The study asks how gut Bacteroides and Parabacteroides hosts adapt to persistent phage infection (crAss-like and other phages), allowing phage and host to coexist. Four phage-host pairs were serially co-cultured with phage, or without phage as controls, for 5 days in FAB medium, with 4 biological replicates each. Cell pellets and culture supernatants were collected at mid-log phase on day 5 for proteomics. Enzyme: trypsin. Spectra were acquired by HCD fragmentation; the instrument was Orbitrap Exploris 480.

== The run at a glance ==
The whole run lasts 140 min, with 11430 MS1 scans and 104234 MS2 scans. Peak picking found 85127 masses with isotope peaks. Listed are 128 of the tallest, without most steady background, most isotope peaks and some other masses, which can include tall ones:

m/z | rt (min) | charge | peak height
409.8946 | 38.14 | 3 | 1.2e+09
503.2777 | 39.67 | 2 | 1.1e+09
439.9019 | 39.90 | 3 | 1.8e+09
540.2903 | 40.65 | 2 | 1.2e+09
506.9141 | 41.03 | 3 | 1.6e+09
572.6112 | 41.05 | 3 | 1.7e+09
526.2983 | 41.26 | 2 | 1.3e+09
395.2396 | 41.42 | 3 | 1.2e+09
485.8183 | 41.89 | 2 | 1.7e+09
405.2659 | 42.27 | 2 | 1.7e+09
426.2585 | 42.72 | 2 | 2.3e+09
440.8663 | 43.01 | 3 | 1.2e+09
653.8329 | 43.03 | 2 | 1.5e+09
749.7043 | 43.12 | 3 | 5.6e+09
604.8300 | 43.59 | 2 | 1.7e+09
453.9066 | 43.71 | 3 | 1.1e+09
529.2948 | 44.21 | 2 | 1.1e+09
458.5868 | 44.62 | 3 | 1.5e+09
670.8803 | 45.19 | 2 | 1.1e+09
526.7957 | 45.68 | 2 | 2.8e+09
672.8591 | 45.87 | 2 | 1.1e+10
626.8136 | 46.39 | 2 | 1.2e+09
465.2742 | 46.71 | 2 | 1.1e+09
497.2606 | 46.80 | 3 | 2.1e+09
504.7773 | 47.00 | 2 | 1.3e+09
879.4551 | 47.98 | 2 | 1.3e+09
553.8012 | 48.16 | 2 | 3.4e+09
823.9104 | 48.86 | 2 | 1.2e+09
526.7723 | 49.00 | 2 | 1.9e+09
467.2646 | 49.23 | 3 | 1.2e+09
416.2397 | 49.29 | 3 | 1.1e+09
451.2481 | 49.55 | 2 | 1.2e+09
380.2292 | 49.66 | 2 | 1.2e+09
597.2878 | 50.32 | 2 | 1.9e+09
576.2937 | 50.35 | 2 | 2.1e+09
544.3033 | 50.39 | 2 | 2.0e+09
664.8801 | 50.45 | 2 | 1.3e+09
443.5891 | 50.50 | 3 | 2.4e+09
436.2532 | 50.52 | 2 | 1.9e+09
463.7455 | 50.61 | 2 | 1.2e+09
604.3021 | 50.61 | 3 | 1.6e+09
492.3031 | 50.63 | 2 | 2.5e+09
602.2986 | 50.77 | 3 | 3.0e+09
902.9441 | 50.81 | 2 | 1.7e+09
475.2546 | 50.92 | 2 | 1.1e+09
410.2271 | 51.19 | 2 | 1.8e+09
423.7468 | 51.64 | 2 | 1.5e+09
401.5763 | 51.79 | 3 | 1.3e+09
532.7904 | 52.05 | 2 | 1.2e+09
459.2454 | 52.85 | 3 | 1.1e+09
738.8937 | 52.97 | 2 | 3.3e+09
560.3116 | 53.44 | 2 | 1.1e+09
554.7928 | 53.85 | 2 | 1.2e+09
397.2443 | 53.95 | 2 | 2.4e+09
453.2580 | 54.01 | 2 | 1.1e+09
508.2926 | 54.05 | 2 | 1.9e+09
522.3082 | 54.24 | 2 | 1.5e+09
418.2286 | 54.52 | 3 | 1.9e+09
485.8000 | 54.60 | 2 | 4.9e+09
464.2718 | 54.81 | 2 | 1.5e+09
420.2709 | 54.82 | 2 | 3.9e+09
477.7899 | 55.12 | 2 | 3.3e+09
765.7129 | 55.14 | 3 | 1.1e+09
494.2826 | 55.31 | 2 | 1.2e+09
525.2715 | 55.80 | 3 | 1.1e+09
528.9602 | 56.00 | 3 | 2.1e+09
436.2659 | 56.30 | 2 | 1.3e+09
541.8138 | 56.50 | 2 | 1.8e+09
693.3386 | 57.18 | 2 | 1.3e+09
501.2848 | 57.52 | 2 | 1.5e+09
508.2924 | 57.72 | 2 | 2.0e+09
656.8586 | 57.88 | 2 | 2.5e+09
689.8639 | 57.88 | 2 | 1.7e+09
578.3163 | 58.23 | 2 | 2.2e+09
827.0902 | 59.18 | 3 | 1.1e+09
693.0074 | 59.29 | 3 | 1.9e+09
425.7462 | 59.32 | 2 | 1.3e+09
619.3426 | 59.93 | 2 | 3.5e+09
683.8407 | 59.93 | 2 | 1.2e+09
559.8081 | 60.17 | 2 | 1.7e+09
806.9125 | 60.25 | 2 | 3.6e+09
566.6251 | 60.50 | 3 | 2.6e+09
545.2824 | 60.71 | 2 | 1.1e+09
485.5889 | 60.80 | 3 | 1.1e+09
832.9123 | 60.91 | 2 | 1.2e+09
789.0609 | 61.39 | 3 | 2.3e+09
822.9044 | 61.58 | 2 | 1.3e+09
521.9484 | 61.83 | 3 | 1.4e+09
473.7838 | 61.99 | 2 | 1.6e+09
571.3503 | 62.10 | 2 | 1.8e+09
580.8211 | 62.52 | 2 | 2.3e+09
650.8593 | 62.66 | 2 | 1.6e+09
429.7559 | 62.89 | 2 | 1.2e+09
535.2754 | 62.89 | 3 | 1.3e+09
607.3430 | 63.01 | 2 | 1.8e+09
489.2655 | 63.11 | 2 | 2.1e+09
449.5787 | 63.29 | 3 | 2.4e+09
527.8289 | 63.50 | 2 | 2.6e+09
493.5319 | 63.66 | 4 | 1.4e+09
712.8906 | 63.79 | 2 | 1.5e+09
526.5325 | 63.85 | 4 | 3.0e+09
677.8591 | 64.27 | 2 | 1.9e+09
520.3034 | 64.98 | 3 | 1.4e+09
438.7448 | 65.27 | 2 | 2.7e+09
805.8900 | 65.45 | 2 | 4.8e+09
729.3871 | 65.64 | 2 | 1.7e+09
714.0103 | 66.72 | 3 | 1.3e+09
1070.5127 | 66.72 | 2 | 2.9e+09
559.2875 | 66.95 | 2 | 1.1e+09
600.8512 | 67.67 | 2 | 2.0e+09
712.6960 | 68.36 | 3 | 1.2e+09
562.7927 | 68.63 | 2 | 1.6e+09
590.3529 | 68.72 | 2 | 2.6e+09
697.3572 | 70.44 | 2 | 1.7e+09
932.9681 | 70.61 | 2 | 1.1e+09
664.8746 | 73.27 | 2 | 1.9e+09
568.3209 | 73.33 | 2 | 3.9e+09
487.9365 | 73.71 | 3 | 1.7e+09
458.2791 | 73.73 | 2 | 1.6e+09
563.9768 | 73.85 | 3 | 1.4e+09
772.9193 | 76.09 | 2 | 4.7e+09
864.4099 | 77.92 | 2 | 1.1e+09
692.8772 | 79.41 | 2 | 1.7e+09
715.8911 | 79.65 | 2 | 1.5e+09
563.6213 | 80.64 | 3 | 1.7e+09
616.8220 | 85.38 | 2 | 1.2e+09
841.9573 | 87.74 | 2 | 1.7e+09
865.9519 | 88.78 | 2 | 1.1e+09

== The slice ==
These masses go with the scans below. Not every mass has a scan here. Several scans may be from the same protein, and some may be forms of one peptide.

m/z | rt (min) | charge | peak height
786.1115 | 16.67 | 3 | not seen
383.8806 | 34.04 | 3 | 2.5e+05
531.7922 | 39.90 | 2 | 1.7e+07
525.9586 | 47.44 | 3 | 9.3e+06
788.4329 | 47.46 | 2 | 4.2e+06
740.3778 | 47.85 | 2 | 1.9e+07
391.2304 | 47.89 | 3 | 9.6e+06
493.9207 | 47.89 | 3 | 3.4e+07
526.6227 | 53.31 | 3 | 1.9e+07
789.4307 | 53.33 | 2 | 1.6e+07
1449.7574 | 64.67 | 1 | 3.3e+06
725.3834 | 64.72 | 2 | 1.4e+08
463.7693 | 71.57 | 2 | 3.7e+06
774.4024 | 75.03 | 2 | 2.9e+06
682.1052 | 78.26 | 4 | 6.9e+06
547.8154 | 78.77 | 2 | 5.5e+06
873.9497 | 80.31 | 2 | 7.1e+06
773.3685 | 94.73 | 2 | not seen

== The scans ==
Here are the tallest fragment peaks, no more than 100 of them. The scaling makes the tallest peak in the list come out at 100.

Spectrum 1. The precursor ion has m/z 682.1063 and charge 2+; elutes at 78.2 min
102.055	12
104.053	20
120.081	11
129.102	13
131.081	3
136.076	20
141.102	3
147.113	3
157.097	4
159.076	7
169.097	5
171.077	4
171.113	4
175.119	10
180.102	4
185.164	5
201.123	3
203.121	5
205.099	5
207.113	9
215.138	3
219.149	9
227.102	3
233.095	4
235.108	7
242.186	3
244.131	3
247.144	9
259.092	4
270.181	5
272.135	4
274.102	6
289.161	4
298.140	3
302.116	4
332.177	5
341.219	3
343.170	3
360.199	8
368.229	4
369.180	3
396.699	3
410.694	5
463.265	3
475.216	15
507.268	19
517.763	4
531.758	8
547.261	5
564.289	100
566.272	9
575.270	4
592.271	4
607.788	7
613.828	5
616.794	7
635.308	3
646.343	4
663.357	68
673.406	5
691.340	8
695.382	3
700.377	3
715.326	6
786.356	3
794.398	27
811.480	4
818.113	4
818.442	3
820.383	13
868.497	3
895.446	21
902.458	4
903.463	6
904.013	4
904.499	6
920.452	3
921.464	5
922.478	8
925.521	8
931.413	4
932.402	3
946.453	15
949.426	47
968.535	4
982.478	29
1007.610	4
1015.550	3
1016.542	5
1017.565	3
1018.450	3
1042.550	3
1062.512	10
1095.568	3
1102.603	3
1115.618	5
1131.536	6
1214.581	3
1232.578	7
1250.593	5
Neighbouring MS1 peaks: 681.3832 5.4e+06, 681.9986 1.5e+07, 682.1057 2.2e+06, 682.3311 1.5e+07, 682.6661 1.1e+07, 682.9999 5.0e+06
Matched peaks: none
Interpretation: no peptide assigned
Several fragments fit a peptide of similar m/z: YADKNVEEISTMVGFANR/3 at m/z 682.00, with y1 175.119, b2 235.108, y2 289.161, y3 360.199, y4 507.268, y5 564.289, b5 592.271, y6 663.357, b6 691.340, y7 794.398, b7 820.383, y8 895.446, b8 949.426, y9 982.478, b9 1062.512, y10 1095.568, b11 1250.593

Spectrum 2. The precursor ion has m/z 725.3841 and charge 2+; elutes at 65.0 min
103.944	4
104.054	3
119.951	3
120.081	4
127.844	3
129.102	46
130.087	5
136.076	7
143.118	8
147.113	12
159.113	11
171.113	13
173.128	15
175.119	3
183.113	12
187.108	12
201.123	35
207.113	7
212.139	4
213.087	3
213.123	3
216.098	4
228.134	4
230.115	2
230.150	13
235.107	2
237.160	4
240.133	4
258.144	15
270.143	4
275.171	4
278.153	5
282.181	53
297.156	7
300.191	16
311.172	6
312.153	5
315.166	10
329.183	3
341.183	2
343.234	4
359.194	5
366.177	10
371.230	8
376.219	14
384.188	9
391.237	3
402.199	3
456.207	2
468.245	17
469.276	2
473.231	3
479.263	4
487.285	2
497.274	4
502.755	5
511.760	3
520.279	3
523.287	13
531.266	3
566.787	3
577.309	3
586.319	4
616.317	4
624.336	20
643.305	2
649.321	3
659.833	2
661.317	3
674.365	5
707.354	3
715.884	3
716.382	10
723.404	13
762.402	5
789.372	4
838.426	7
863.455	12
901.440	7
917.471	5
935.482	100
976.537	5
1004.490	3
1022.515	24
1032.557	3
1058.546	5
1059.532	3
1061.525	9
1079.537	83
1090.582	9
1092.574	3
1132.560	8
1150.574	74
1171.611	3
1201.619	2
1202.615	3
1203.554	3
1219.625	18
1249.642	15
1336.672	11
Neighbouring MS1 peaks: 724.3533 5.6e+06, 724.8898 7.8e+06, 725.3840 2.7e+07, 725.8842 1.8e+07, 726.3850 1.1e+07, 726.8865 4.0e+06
Matched peaks:
147.113 y1
275.171 y2
376.219 y3
523.287 y4
624.336 y5
723.404 y6
838.426 y7
935.482 y8
468.245 y8^2+
1022.515 y9
511.760 y9^2+
1079.537 y10
1150.574 y11
1249.642 y12
1336.672 y13
201.123 b2
300.191 b3
371.230 b4
129.102 y1-H2O
130.087 y1-NH3
258.144 y2-NH3
359.194 y3-NH3
917.471 y8-H2O
502.755 y9-H2O^2+
1061.525 y10-H2O
531.266 y10-H2O^2+
1132.560 y11-H2O
566.787 y11-H2O^2+
616.317 y12-H2O^2+
659.833 y13-H2O^2+
183.113 b2-H2O
282.181 b3-H2O
497.274 b6-H2O
173.128 a2
343.234 a4
716.382 prec-H2O^2+
143.118 int VA-CO
159.113 int SV-CO
171.113 int VA
187.108 int SV
213.087 int PD
216.098 int AGS
228.134 int VAG
230.115 int TQ
312.153 int PDV
315.166 int SVAG
661.317 int PDVTFT
120.081 Imm-F
Interpretation: ISVAGSPDVTFTQK
Match confidence: confident, 99%
From: Putative auto-transporter adhesin head GIN domain-containing protein (BILFYP9_04091, A0A6N2X268, Bacteroides intestinalis)

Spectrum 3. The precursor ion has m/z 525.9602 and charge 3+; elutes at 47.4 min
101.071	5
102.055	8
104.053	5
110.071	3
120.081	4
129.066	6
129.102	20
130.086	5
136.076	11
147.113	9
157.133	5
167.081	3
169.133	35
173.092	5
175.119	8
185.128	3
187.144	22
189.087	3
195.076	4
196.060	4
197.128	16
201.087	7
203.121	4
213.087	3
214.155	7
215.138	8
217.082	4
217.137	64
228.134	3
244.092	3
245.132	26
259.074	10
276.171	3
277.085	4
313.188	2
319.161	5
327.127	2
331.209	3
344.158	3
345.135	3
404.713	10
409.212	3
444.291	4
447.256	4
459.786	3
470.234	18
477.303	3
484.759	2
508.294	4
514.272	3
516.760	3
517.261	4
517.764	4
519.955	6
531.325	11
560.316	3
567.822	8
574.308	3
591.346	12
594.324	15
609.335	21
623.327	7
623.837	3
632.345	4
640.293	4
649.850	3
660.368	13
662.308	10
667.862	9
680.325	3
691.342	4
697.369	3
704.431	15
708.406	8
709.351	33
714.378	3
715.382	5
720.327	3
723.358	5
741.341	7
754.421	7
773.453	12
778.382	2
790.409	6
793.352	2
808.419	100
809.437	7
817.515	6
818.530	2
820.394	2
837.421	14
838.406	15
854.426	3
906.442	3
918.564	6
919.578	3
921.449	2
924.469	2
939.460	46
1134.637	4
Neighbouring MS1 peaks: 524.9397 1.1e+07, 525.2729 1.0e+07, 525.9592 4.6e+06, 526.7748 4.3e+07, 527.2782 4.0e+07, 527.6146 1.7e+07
Matched peaks:
147.113 y1
477.303 y4
591.346 y5
704.431 y6
817.515 y7
918.564 y8
459.786 y8^2+
1134.637 y10
567.822 y10^2+
632.345 y11^2+
667.862 y12^2+
313.188 b3
715.382 b13^2+
129.102 y1-H2O
130.086 y1-NH3
623.837 y11-NH3^2+
640.293 b6-H2O
741.341 b7-H2O
854.426 b8-H2O
101.071 a1
214.155 a2
519.955 prec-H2O^3+
102.055 Imm-E
Interpretation: QIAESETLLNTTKK
Match confidence: confident, 99%
From: Murein hydrolase activator EnvC (envC, A0A6N2X3T0, Bacteroides intestinalis)

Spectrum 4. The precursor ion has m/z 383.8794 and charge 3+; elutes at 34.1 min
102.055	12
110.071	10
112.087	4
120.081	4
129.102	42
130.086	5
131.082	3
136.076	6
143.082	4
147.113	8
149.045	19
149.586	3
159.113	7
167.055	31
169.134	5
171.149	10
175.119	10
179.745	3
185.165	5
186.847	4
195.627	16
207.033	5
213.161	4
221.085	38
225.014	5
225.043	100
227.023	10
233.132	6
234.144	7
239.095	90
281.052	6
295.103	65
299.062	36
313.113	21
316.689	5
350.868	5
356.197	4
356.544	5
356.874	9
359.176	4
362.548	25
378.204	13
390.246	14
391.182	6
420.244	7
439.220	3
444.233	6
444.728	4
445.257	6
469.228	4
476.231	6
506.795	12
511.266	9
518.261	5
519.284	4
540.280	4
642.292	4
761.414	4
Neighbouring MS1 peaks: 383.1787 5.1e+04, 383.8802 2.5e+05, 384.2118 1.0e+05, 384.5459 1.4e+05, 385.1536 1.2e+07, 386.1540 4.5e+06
Matched peaks:
175.119 y1
390.246 y3
195.627 y3^2+
519.284 y4
316.689 y5^2+
761.414 y6
445.257 y7^2+
518.261 b4
233.132 a2
362.548 prec-CH4SO^3+
378.204 prec-NH3^3+
102.055 Imm-E
112.087 Imm-R-NH3
Interpretation: M(ox)IKELESKR
Match confidence: fairly confident, 90%
From: Murein hydrolase activator EnvC (envC, A0A6N2X3T0, Bacteroides intestinalis)

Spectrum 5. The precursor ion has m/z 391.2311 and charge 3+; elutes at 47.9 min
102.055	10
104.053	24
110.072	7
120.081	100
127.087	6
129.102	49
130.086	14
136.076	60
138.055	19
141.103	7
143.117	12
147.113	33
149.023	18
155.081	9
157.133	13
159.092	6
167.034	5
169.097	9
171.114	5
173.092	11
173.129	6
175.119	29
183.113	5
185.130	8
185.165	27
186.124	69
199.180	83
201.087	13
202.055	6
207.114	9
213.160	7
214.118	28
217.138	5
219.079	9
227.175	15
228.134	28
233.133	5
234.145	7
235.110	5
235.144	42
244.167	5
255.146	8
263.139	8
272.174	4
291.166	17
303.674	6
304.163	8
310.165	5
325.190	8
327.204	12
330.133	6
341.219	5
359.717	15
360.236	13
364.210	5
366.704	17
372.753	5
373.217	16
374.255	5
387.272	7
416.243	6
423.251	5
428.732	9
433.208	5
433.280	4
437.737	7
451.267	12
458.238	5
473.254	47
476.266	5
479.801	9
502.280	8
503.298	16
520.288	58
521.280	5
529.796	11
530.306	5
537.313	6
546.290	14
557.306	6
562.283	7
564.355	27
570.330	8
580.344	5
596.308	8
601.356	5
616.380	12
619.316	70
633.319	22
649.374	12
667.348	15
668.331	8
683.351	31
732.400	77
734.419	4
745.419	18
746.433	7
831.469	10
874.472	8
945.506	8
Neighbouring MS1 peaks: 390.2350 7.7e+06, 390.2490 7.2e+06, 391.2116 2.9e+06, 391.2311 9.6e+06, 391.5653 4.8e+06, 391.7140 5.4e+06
Matched peaks:
175.119 y1
374.255 y3
503.298 y4
616.380 y5
745.419 y6
373.217 y6^2+
874.472 y7
437.737 y7^2+
945.506 y8
473.254 y8^2+
529.796 y9^2+
227.175 b2
364.210 y6-H2O^2+
428.732 y7-H2O^2+
521.280 y9-NH3^2+
199.180 a2
102.055 Imm-E
Interpretation: LIAEEIEKAR
Match confidence: fairly confident, 90%
From: Murein hydrolase activator EnvC (envC, A0A6N2X3T0, Bacteroides intestinalis)

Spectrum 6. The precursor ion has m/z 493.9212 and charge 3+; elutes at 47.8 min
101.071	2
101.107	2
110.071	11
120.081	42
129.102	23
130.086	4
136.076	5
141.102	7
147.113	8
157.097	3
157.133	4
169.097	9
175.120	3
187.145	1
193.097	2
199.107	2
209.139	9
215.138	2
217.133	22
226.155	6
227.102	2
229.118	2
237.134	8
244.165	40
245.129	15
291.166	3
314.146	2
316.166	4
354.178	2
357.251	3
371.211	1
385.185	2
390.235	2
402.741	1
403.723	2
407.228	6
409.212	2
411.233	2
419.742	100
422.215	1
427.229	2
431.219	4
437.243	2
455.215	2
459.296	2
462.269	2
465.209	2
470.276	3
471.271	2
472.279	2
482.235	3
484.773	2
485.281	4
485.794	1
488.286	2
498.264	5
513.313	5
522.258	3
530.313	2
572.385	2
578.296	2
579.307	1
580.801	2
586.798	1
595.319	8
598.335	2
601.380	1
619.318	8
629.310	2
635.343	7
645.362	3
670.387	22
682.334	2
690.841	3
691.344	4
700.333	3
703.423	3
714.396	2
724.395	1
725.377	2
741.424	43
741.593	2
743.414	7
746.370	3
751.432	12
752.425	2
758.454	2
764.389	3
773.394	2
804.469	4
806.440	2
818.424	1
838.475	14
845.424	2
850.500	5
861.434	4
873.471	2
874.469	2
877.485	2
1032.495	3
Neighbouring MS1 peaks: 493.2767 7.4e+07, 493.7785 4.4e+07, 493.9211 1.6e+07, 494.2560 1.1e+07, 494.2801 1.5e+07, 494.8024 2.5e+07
Matched peaks:
147.113 y1
244.165 y2
407.228 y3
522.258 y4
635.343 y5
764.389 y6
861.434 y7
431.219 y7^2+
1032.495 y9
580.801 y10^2+
690.841 y12^2+
157.097 b2
619.318 b6
845.424 b8
130.086 y1-NH3
226.155 y2-H2O
746.370 y6-H2O
422.215 y7-H2O^2+
682.334 y12-NH3^2+
129.102 a2
455.215 int PELD
101.107 Imm-K
136.076 Imm-Y
691.344 y12^2+ 13C
Interpretation: VGYKGNPELDYPK
Match confidence: confident, 99%
From: Putative auto-transporter adhesin head GIN domain-containing protein (BILFYP9_04091, A0A6N2X268, Bacteroides intestinalis)
Another precursor seems to contribute: FPAGQQLPK/2 at m/z 493.28, with b2 245.129, b3 316.166, y3 357.251, y6 670.387, y7 741.424, y8 838.475

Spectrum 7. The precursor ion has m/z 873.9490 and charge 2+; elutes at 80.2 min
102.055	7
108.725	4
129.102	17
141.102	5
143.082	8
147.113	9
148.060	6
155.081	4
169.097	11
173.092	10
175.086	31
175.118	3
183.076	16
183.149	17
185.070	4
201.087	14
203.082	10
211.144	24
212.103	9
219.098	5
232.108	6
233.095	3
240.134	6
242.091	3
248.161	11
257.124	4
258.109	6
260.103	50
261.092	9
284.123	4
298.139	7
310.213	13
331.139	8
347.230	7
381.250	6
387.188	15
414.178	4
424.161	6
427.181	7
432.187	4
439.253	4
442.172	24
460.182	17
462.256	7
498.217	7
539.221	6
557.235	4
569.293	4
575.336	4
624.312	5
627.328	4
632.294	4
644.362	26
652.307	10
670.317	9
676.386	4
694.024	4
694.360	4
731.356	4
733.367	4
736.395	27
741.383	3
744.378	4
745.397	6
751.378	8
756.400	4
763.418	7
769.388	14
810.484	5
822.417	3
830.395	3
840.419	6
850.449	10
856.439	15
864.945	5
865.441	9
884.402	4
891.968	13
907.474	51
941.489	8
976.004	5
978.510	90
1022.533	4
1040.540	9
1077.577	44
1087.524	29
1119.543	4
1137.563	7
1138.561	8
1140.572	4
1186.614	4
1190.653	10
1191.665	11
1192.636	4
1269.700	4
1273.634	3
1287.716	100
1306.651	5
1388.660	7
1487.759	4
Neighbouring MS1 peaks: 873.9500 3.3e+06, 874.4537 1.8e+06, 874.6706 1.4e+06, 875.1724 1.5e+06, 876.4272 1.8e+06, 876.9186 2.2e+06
Matched peaks: none
Interpretation: unidentified

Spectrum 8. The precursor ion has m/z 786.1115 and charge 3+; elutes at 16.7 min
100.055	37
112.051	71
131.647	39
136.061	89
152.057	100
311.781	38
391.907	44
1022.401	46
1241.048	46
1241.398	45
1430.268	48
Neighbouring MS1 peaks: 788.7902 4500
Matched peaks: none
Interpretation: no reliable match

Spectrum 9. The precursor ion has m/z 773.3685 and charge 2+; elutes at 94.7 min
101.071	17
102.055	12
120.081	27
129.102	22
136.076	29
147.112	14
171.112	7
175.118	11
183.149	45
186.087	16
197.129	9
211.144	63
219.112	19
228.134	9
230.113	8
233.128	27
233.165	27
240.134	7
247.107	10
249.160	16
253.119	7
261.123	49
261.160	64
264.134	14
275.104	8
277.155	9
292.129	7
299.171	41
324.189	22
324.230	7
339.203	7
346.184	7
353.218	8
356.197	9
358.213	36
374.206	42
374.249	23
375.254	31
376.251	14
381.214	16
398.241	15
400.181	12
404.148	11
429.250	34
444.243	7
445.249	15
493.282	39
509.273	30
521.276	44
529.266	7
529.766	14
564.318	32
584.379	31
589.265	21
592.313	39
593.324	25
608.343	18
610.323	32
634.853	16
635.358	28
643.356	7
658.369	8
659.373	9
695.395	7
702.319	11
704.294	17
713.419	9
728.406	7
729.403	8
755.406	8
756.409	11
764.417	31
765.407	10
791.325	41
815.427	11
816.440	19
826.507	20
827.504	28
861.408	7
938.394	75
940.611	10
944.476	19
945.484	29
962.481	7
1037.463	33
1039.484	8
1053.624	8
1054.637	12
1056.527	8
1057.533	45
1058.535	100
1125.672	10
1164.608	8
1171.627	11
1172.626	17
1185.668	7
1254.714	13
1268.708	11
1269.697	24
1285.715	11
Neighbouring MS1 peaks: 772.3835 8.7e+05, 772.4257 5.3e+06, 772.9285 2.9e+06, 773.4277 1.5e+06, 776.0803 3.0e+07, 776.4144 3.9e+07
Matched peaks:
175.118 y1
346.184 y3
589.265 y6
704.294 y7
791.325 y8
938.394 y9
1037.463 y10
324.189 b3
381.214 b4
509.273 b5
608.343 b6
755.406 b7
353.218 a4
101.071 Imm-Q
120.081 Imm-F
Interpretation: (pyro)-QVLGQVFSDGADNGR
Match confidence: confident, 99%
From: Murein hydrolase activator EnvC (envC, A0A6N2X3T0, Bacteroides intestinalis)

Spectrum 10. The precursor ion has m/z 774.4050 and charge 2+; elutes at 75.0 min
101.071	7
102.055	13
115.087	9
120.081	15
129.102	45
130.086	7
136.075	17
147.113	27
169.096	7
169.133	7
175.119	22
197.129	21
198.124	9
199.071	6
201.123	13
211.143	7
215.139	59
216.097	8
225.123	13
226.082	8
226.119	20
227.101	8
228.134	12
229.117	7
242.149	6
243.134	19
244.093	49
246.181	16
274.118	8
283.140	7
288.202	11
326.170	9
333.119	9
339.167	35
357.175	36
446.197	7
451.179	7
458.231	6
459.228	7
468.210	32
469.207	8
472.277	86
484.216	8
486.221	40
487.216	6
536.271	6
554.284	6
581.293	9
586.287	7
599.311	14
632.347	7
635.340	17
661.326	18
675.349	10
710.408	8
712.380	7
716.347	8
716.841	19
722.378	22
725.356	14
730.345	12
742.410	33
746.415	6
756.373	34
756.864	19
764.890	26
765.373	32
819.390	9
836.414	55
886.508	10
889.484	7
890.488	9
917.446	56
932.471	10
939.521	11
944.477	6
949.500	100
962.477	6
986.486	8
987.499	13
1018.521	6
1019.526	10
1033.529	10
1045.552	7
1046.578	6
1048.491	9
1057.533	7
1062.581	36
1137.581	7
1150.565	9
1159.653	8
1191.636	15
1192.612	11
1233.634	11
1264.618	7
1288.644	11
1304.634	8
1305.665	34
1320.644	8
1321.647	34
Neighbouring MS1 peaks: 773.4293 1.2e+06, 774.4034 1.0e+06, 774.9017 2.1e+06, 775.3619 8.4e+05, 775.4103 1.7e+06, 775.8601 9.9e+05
Matched peaks:
147.113 y1
246.181 y2
472.277 y4
635.340 y5
722.378 y6
836.414 y7
949.500 y8
1062.581 y9
1191.636 y10
1305.665 y11
243.134 b2
357.175 b3
486.221 b4
599.311 b5
712.380 b6
129.102 y1-H2O
130.086 y1-NH3
819.390 y7-NH3
932.471 y8-NH3
1045.552 y9-NH3
1288.644 y11-NH3
225.123 b2-H2O
339.167 b3-H2O
468.210 b4-H2O
581.293 b5-H2O
102.055 a1
215.139 a2
201.123 int EV-CO
216.097 int NE-CO
226.082 int NE-H2O
227.101 int PE
228.134 int IN
229.117 int EV
244.093 int NE
326.170 int PEV
136.075 Imm-Y
Interpretation: EINEILNSYPEVK
Match confidence: confident, 99%
From: Efflux pump membrane transporter BepE (bepE_4, A0A6N2W7L9, Bacteroides intestinalis)

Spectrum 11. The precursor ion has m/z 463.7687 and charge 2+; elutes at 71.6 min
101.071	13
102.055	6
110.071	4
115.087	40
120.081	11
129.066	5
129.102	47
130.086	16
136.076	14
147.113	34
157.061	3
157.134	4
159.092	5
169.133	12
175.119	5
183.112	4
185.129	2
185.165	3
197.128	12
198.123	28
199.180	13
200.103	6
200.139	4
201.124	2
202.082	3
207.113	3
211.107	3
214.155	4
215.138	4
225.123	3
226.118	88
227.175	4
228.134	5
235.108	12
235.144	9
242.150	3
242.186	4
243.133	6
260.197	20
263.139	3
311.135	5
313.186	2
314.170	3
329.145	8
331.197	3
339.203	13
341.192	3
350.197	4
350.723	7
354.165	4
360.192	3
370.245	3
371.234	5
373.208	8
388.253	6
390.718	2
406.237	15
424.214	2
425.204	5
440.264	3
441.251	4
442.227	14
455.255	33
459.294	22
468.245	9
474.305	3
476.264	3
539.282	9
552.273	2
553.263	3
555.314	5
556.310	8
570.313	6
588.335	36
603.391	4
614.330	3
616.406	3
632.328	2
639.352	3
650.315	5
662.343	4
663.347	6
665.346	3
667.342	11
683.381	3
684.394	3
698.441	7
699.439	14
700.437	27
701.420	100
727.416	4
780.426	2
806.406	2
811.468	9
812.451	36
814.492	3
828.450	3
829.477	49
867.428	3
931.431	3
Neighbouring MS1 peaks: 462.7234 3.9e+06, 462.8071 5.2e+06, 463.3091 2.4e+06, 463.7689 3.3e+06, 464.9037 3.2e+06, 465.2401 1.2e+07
Matched peaks:
147.113 y1
260.197 y2
459.294 y4
588.335 y5
701.420 y6
829.477 y7
226.118 b2
339.203 b3
468.245 b4
667.342 b6
780.426 b7
129.102 y1-H2O
130.086 y1-NH3
242.186 y2-H2O
684.394 y6-NH3
811.468 y7-H2O
812.451 y7-NH3
406.237 y7-H2O^2+
650.315 b6-NH3
198.123 a2
455.255 prec-NH3^2+
157.134 int AL-CO
185.129 int AL
200.103 int QA
214.155 int QL-CO
215.138 int LE-CO
225.123 int LE-H2O
242.150 int QL
243.133 int LE
311.135 int EQA-H2O
313.186 int QAL
329.145 int EQA
442.227 int LEQA
101.071 Imm-Q
102.055 Imm-E
Interpretation: PQLEQALK
Match confidence: leaning, 70%
Other candidates: anything else [doubtful, 30%]

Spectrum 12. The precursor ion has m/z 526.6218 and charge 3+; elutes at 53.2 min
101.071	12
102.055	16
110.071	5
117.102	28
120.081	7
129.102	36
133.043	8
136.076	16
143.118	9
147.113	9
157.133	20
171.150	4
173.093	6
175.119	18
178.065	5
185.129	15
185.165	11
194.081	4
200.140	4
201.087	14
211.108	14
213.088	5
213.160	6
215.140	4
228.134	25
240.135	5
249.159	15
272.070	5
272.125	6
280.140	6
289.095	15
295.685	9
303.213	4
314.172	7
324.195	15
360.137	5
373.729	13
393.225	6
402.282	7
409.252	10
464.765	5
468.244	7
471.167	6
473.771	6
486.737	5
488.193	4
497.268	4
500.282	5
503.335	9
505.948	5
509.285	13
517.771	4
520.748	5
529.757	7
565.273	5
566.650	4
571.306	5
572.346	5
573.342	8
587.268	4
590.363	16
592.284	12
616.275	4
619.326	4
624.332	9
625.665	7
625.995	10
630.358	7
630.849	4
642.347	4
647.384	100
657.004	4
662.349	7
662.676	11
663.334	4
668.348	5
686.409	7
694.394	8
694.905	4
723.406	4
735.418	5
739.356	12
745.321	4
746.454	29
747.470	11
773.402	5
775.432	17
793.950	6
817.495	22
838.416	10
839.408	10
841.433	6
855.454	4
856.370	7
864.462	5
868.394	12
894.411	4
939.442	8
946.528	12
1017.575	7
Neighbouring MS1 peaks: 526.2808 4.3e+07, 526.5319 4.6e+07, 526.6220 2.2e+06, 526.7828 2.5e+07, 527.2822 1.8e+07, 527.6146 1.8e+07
Against scan 2, the neutral mass is about 128.09 Da heavier. Shared peaks include scan 2's y1, y5, y6, y7 and y8^2+.
Matched peaks:
147.113 y1
624.332 y5
723.406 y6
838.416 y7
468.244 y8^2+
855.454 b9
129.102 y1-H2O
101.071 Imm-Q
120.081 Imm-F
Interpretation: KISVAGSPDVTFTQK
Match confidence: fairly confident, 90%
From: Putative auto-transporter adhesin head GIN domain-containing protein (BILFYP9_04091, A0A6N2X268, Bacteroides intestinalis)
Another precursor seems to contribute: VQC(cam)QAQKELAEAVGSTVKR/4 at m/z 526.28, with y1 175.119, b2 228.134, y2 303.213, y3 402.282, y5 590.363, y6 647.384, y7 746.454, y9 946.528

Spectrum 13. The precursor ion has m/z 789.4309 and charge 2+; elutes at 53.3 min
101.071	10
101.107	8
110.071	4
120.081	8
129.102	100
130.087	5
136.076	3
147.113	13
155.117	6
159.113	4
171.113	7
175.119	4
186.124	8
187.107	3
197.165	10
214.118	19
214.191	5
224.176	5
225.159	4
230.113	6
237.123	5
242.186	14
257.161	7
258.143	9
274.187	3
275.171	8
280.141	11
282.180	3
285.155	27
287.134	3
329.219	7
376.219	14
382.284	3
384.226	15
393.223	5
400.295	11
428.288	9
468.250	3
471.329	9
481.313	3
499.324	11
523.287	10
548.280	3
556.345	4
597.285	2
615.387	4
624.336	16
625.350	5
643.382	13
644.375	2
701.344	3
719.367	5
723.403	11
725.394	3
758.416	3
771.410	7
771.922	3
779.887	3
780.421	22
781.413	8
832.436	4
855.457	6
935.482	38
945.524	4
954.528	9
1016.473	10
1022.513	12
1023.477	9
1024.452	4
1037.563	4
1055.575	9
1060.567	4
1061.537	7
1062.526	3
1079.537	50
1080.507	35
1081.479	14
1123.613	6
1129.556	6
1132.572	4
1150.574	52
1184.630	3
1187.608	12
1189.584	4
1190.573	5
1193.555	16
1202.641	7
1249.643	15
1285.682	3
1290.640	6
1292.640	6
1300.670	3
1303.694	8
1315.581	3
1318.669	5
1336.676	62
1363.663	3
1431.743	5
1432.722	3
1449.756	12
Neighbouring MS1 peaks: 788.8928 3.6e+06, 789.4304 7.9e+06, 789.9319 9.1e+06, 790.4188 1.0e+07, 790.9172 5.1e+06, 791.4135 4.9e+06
The same neutral mass as scan 12, in a different charge state and at about the same time. Shared peaks include that scan's b9, y1, y5, y6 and y8^2+.
Matched peaks:
147.113 y1
275.171 y2
376.219 y3
523.287 y4
624.336 y5
723.403 y6
935.482 y8
468.250 y8^2+
1022.513 y9
1079.537 y10
1150.574 y11
1249.643 y12
1336.676 y13
1449.756 y14
242.186 b2
329.219 b3
428.288 b4
499.324 b5
556.345 b6
643.382 b7
855.457 b9
954.528 b10
1055.575 b11
1202.641 b12
1303.694 b13
1431.743 b14
129.102 y1-H2O
130.087 y1-NH3
257.161 y2-H2O
258.143 y2-NH3
1132.572 y11-H2O
1318.669 y13-H2O
1432.722 y14-NH3
224.176 b2-H2O
225.159 b2-NH3
481.313 b5-H2O
1037.563 b11-H2O
1184.630 b12-H2O
1285.682 b13-H2O
101.107 a1
214.191 a2
400.295 a4
471.329 a5
615.387 a7
780.421 prec-H2O^2+
159.113 int SV-CO
171.113 int VA
187.107 int SV
230.113 int TQ
101.071 Imm-Q
120.081 Imm-F
Interpretation: KISVAGSPDVTFTQK
Match confidence: confident, 99%
From: Putative auto-transporter adhesin head GIN domain-containing protein (BILFYP9_04091, A0A6N2X268, Bacteroides intestinalis)

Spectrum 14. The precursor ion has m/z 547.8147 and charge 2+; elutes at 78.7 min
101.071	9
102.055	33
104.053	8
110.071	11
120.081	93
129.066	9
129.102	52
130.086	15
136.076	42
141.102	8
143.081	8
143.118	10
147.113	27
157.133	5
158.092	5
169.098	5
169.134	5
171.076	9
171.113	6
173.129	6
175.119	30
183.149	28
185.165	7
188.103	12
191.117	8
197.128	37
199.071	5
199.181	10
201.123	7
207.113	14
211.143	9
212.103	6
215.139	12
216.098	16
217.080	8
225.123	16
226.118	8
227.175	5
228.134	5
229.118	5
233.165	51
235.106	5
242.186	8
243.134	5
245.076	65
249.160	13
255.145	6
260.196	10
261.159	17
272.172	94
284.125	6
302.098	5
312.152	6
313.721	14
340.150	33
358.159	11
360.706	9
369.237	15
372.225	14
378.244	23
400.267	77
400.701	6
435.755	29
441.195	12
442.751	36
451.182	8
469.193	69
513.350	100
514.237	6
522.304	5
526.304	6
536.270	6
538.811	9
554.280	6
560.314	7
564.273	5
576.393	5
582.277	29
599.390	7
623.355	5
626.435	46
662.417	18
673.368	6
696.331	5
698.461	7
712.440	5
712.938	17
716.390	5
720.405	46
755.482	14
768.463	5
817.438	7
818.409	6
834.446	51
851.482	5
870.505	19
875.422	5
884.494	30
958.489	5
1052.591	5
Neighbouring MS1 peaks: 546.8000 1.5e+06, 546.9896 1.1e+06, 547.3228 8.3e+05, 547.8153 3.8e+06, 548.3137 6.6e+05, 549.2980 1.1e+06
Matched peaks:
175.119 y1
272.172 y2
400.267 y3
513.350 y4
626.435 y5
313.721 y5^2+
755.482 y6
378.244 y6^2+
870.505 y7
435.755 y7^2+
225.123 b2
340.150 b3
469.193 b4
582.277 b5
158.092 y1-NH3
255.145 y2-NH3
369.237 y6-H2O^2+
207.113 b2-H2O
451.182 b4-H2O
197.128 a2
312.152 a3
441.195 a4
554.280 a5
538.811 prec-H2O^2+
358.159 int IDE
101.071 Imm-Q
102.055 Imm-E
Interpretation: (pyro)-QIDELLKPR
Match confidence: confident, 99%
From: TonB-dependent receptor (DWZ95_17605, A0A415N244, Bacteroides intestinalis)

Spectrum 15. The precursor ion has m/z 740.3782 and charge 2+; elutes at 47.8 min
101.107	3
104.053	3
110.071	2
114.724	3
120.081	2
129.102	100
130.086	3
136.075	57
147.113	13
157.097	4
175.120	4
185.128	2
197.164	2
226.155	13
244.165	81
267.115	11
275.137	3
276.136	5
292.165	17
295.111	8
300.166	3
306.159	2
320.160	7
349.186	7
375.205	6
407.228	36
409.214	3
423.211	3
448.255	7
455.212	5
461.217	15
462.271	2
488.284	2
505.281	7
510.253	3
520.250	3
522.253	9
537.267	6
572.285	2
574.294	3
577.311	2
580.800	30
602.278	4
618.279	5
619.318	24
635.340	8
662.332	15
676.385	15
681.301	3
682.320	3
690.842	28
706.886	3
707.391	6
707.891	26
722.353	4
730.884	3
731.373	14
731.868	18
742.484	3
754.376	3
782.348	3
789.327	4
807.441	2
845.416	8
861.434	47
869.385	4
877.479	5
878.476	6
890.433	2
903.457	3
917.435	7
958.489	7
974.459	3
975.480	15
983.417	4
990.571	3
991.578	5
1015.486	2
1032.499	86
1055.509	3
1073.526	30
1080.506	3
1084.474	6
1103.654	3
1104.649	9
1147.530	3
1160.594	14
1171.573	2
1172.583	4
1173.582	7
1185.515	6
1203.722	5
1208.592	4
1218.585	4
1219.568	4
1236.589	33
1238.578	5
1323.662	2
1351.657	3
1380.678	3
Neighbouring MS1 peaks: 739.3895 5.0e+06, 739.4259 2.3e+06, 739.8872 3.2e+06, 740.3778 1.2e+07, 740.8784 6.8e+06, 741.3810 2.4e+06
The same neutral mass as scan 6, at another charge and at about the same time. Shared peaks include that scan's y2, y3, y4, y5, y7, y9, y10^2+ and y12^2+.
Matched peaks:
147.113 y1
244.165 y2
407.228 y3
522.253 y4
635.340 y5
861.434 y7
975.480 y8
1032.499 y9
1160.594 y10
580.800 y10^2+
1323.662 y11
662.332 y11^2+
1380.678 y12
690.842 y12^2+
157.097 b2
320.160 b3
448.255 b4
505.281 b5
619.318 b6
845.416 b8
423.211 b8^2+
958.489 b9
1073.526 b10
537.267 b10^2+
1236.589 b11
130.086 y1-NH3
226.155 y2-H2O
572.285 y10-NH3^2+
1055.509 b10-H2O
1218.585 b11-H2O
1219.568 b11-NH3
129.102 a2
292.165 a3
1208.592 a11
731.373 prec-H2O^2+
731.868 prec-NH3^2+
300.166 int KGN
349.186 int GYK
455.212 int PELD
618.279 int PELDY
101.107 Imm-K
136.075 Imm-Y
Interpretation: VGYKGNPELDYPK
Match confidence: confident, 99%
From: Putative auto-transporter adhesin head GIN domain-containing protein (BILFYP9_04091, A0A6N2X268, Bacteroides intestinalis)

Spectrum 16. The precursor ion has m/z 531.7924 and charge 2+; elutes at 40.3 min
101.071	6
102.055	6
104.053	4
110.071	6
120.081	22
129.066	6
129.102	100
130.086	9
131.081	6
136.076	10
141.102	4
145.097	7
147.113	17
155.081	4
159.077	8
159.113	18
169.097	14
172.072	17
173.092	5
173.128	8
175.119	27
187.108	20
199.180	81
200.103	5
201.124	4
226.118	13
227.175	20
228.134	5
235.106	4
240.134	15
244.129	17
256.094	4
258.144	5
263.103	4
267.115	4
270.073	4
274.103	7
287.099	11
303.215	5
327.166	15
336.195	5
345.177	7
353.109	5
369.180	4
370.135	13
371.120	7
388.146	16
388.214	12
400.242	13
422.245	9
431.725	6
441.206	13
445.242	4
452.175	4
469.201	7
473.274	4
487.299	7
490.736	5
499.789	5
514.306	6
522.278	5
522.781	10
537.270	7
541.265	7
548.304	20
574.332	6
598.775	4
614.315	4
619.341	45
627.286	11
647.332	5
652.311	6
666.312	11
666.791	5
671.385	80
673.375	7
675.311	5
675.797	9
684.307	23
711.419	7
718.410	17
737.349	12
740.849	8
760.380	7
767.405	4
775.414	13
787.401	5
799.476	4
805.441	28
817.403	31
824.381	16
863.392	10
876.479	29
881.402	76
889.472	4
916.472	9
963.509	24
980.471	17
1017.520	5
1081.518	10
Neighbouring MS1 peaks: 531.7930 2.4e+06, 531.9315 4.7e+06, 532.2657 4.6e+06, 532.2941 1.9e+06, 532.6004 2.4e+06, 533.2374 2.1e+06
Matched peaks:
147.113 y1
548.304 y6
619.341 y7
718.410 y8
805.441 y9
876.479 y10
963.509 y11
187.108 b2
258.144 b3
345.177 b4
916.472 b11
129.102 y1-H2O
130.086 y1-NH3
473.274 y5-H2O
169.097 b2-H2O
240.134 b3-H2O
327.166 b4-H2O
159.113 a2
228.134 int VAG
Interpretation: VSASVAGSGSIK
Match confidence: confident, 99%
From: Putative auto-transporter adhesin head GIN domain-containing protein (BILFYP9_04091, A0A6N2X268, Bacteroides intestinalis)
Another precursor seems to contribute: LLNGDTVGSAEDM(ox)KK/3 at m/z 531.93, with b2 227.175, y3 422.245, y4 537.270, b6 614.315, y5 666.312, y6 737.349, y7 824.381, y8 881.402, y9 980.471, y10 1081.518

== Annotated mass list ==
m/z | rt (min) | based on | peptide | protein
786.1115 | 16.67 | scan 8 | unknown | -
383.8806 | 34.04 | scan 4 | M(ox)IKELESKR | envC
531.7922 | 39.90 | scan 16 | VSASVAGSGSIK | Putative auto-transporter adhesin head GIN domain-containing protein (A0A6N2X268)
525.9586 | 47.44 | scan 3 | QIAESETLLNTTKK | envC
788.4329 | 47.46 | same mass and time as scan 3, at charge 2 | QIAESETLLNTTKK | envC
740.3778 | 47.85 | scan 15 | VGYKGNPELDYPK | Putative auto-transporter adhesin head GIN domain-containing protein (A0A6N2X268)
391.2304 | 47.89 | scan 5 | LIAEEIEKAR | envC
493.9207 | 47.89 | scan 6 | VGYKGNPELDYPK | Putative auto-transporter adhesin head GIN domain-containing protein (A0A6N2X268)
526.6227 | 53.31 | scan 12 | KISVAGSPDVTFTQK | Putative auto-transporter adhesin head GIN domain-containing protein (A0A6N2X268)
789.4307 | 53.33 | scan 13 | KISVAGSPDVTFTQK | Putative auto-transporter adhesin head GIN domain-containing protein (A0A6N2X268)
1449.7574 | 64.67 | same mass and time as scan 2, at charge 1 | ISVAGSPDVTFTQK | Putative auto-transporter adhesin head GIN domain-containing protein (A0A6N2X268)
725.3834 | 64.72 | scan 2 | ISVAGSPDVTFTQK | Putative auto-transporter adhesin head GIN domain-containing protein (A0A6N2X268)
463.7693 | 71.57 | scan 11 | PQLEQALK (uncertain) | -
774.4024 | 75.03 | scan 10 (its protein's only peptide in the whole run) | EINEILNSYPEVK | Efflux pump membrane transporter BepE (A0A6N2W7L9) (rests on one peptide)
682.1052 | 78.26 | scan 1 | unknown | -
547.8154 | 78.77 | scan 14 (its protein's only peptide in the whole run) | (pyro)-QIDELLKPR | TonB-dependent receptor (A0A415N244) (rests on one peptide)
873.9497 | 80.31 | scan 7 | unknown | -
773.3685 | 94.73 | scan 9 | (pyro)-QVLGQVFSDGADNGR | envC

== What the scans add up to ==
- Scans 2, 6, 12, 13, 15 and 16: 4 peptides of Putative auto-transporter adhesin head GIN domain-containing protein (BILFYP9_04091, A0A6N2X268, Bacteroides intestinalis). These scans cover residues 63-77, 250-261 and 278-290 of its 296 residues.
- Scans 3, 4, 5 and 9: 4 peptides of Murein hydrolase activator EnvC (envC, A0A6N2X3T0, Bacteroides intestinalis). These scans cover residues 25-33, 39-52, 237-246 and 401-415 of its 437 residues.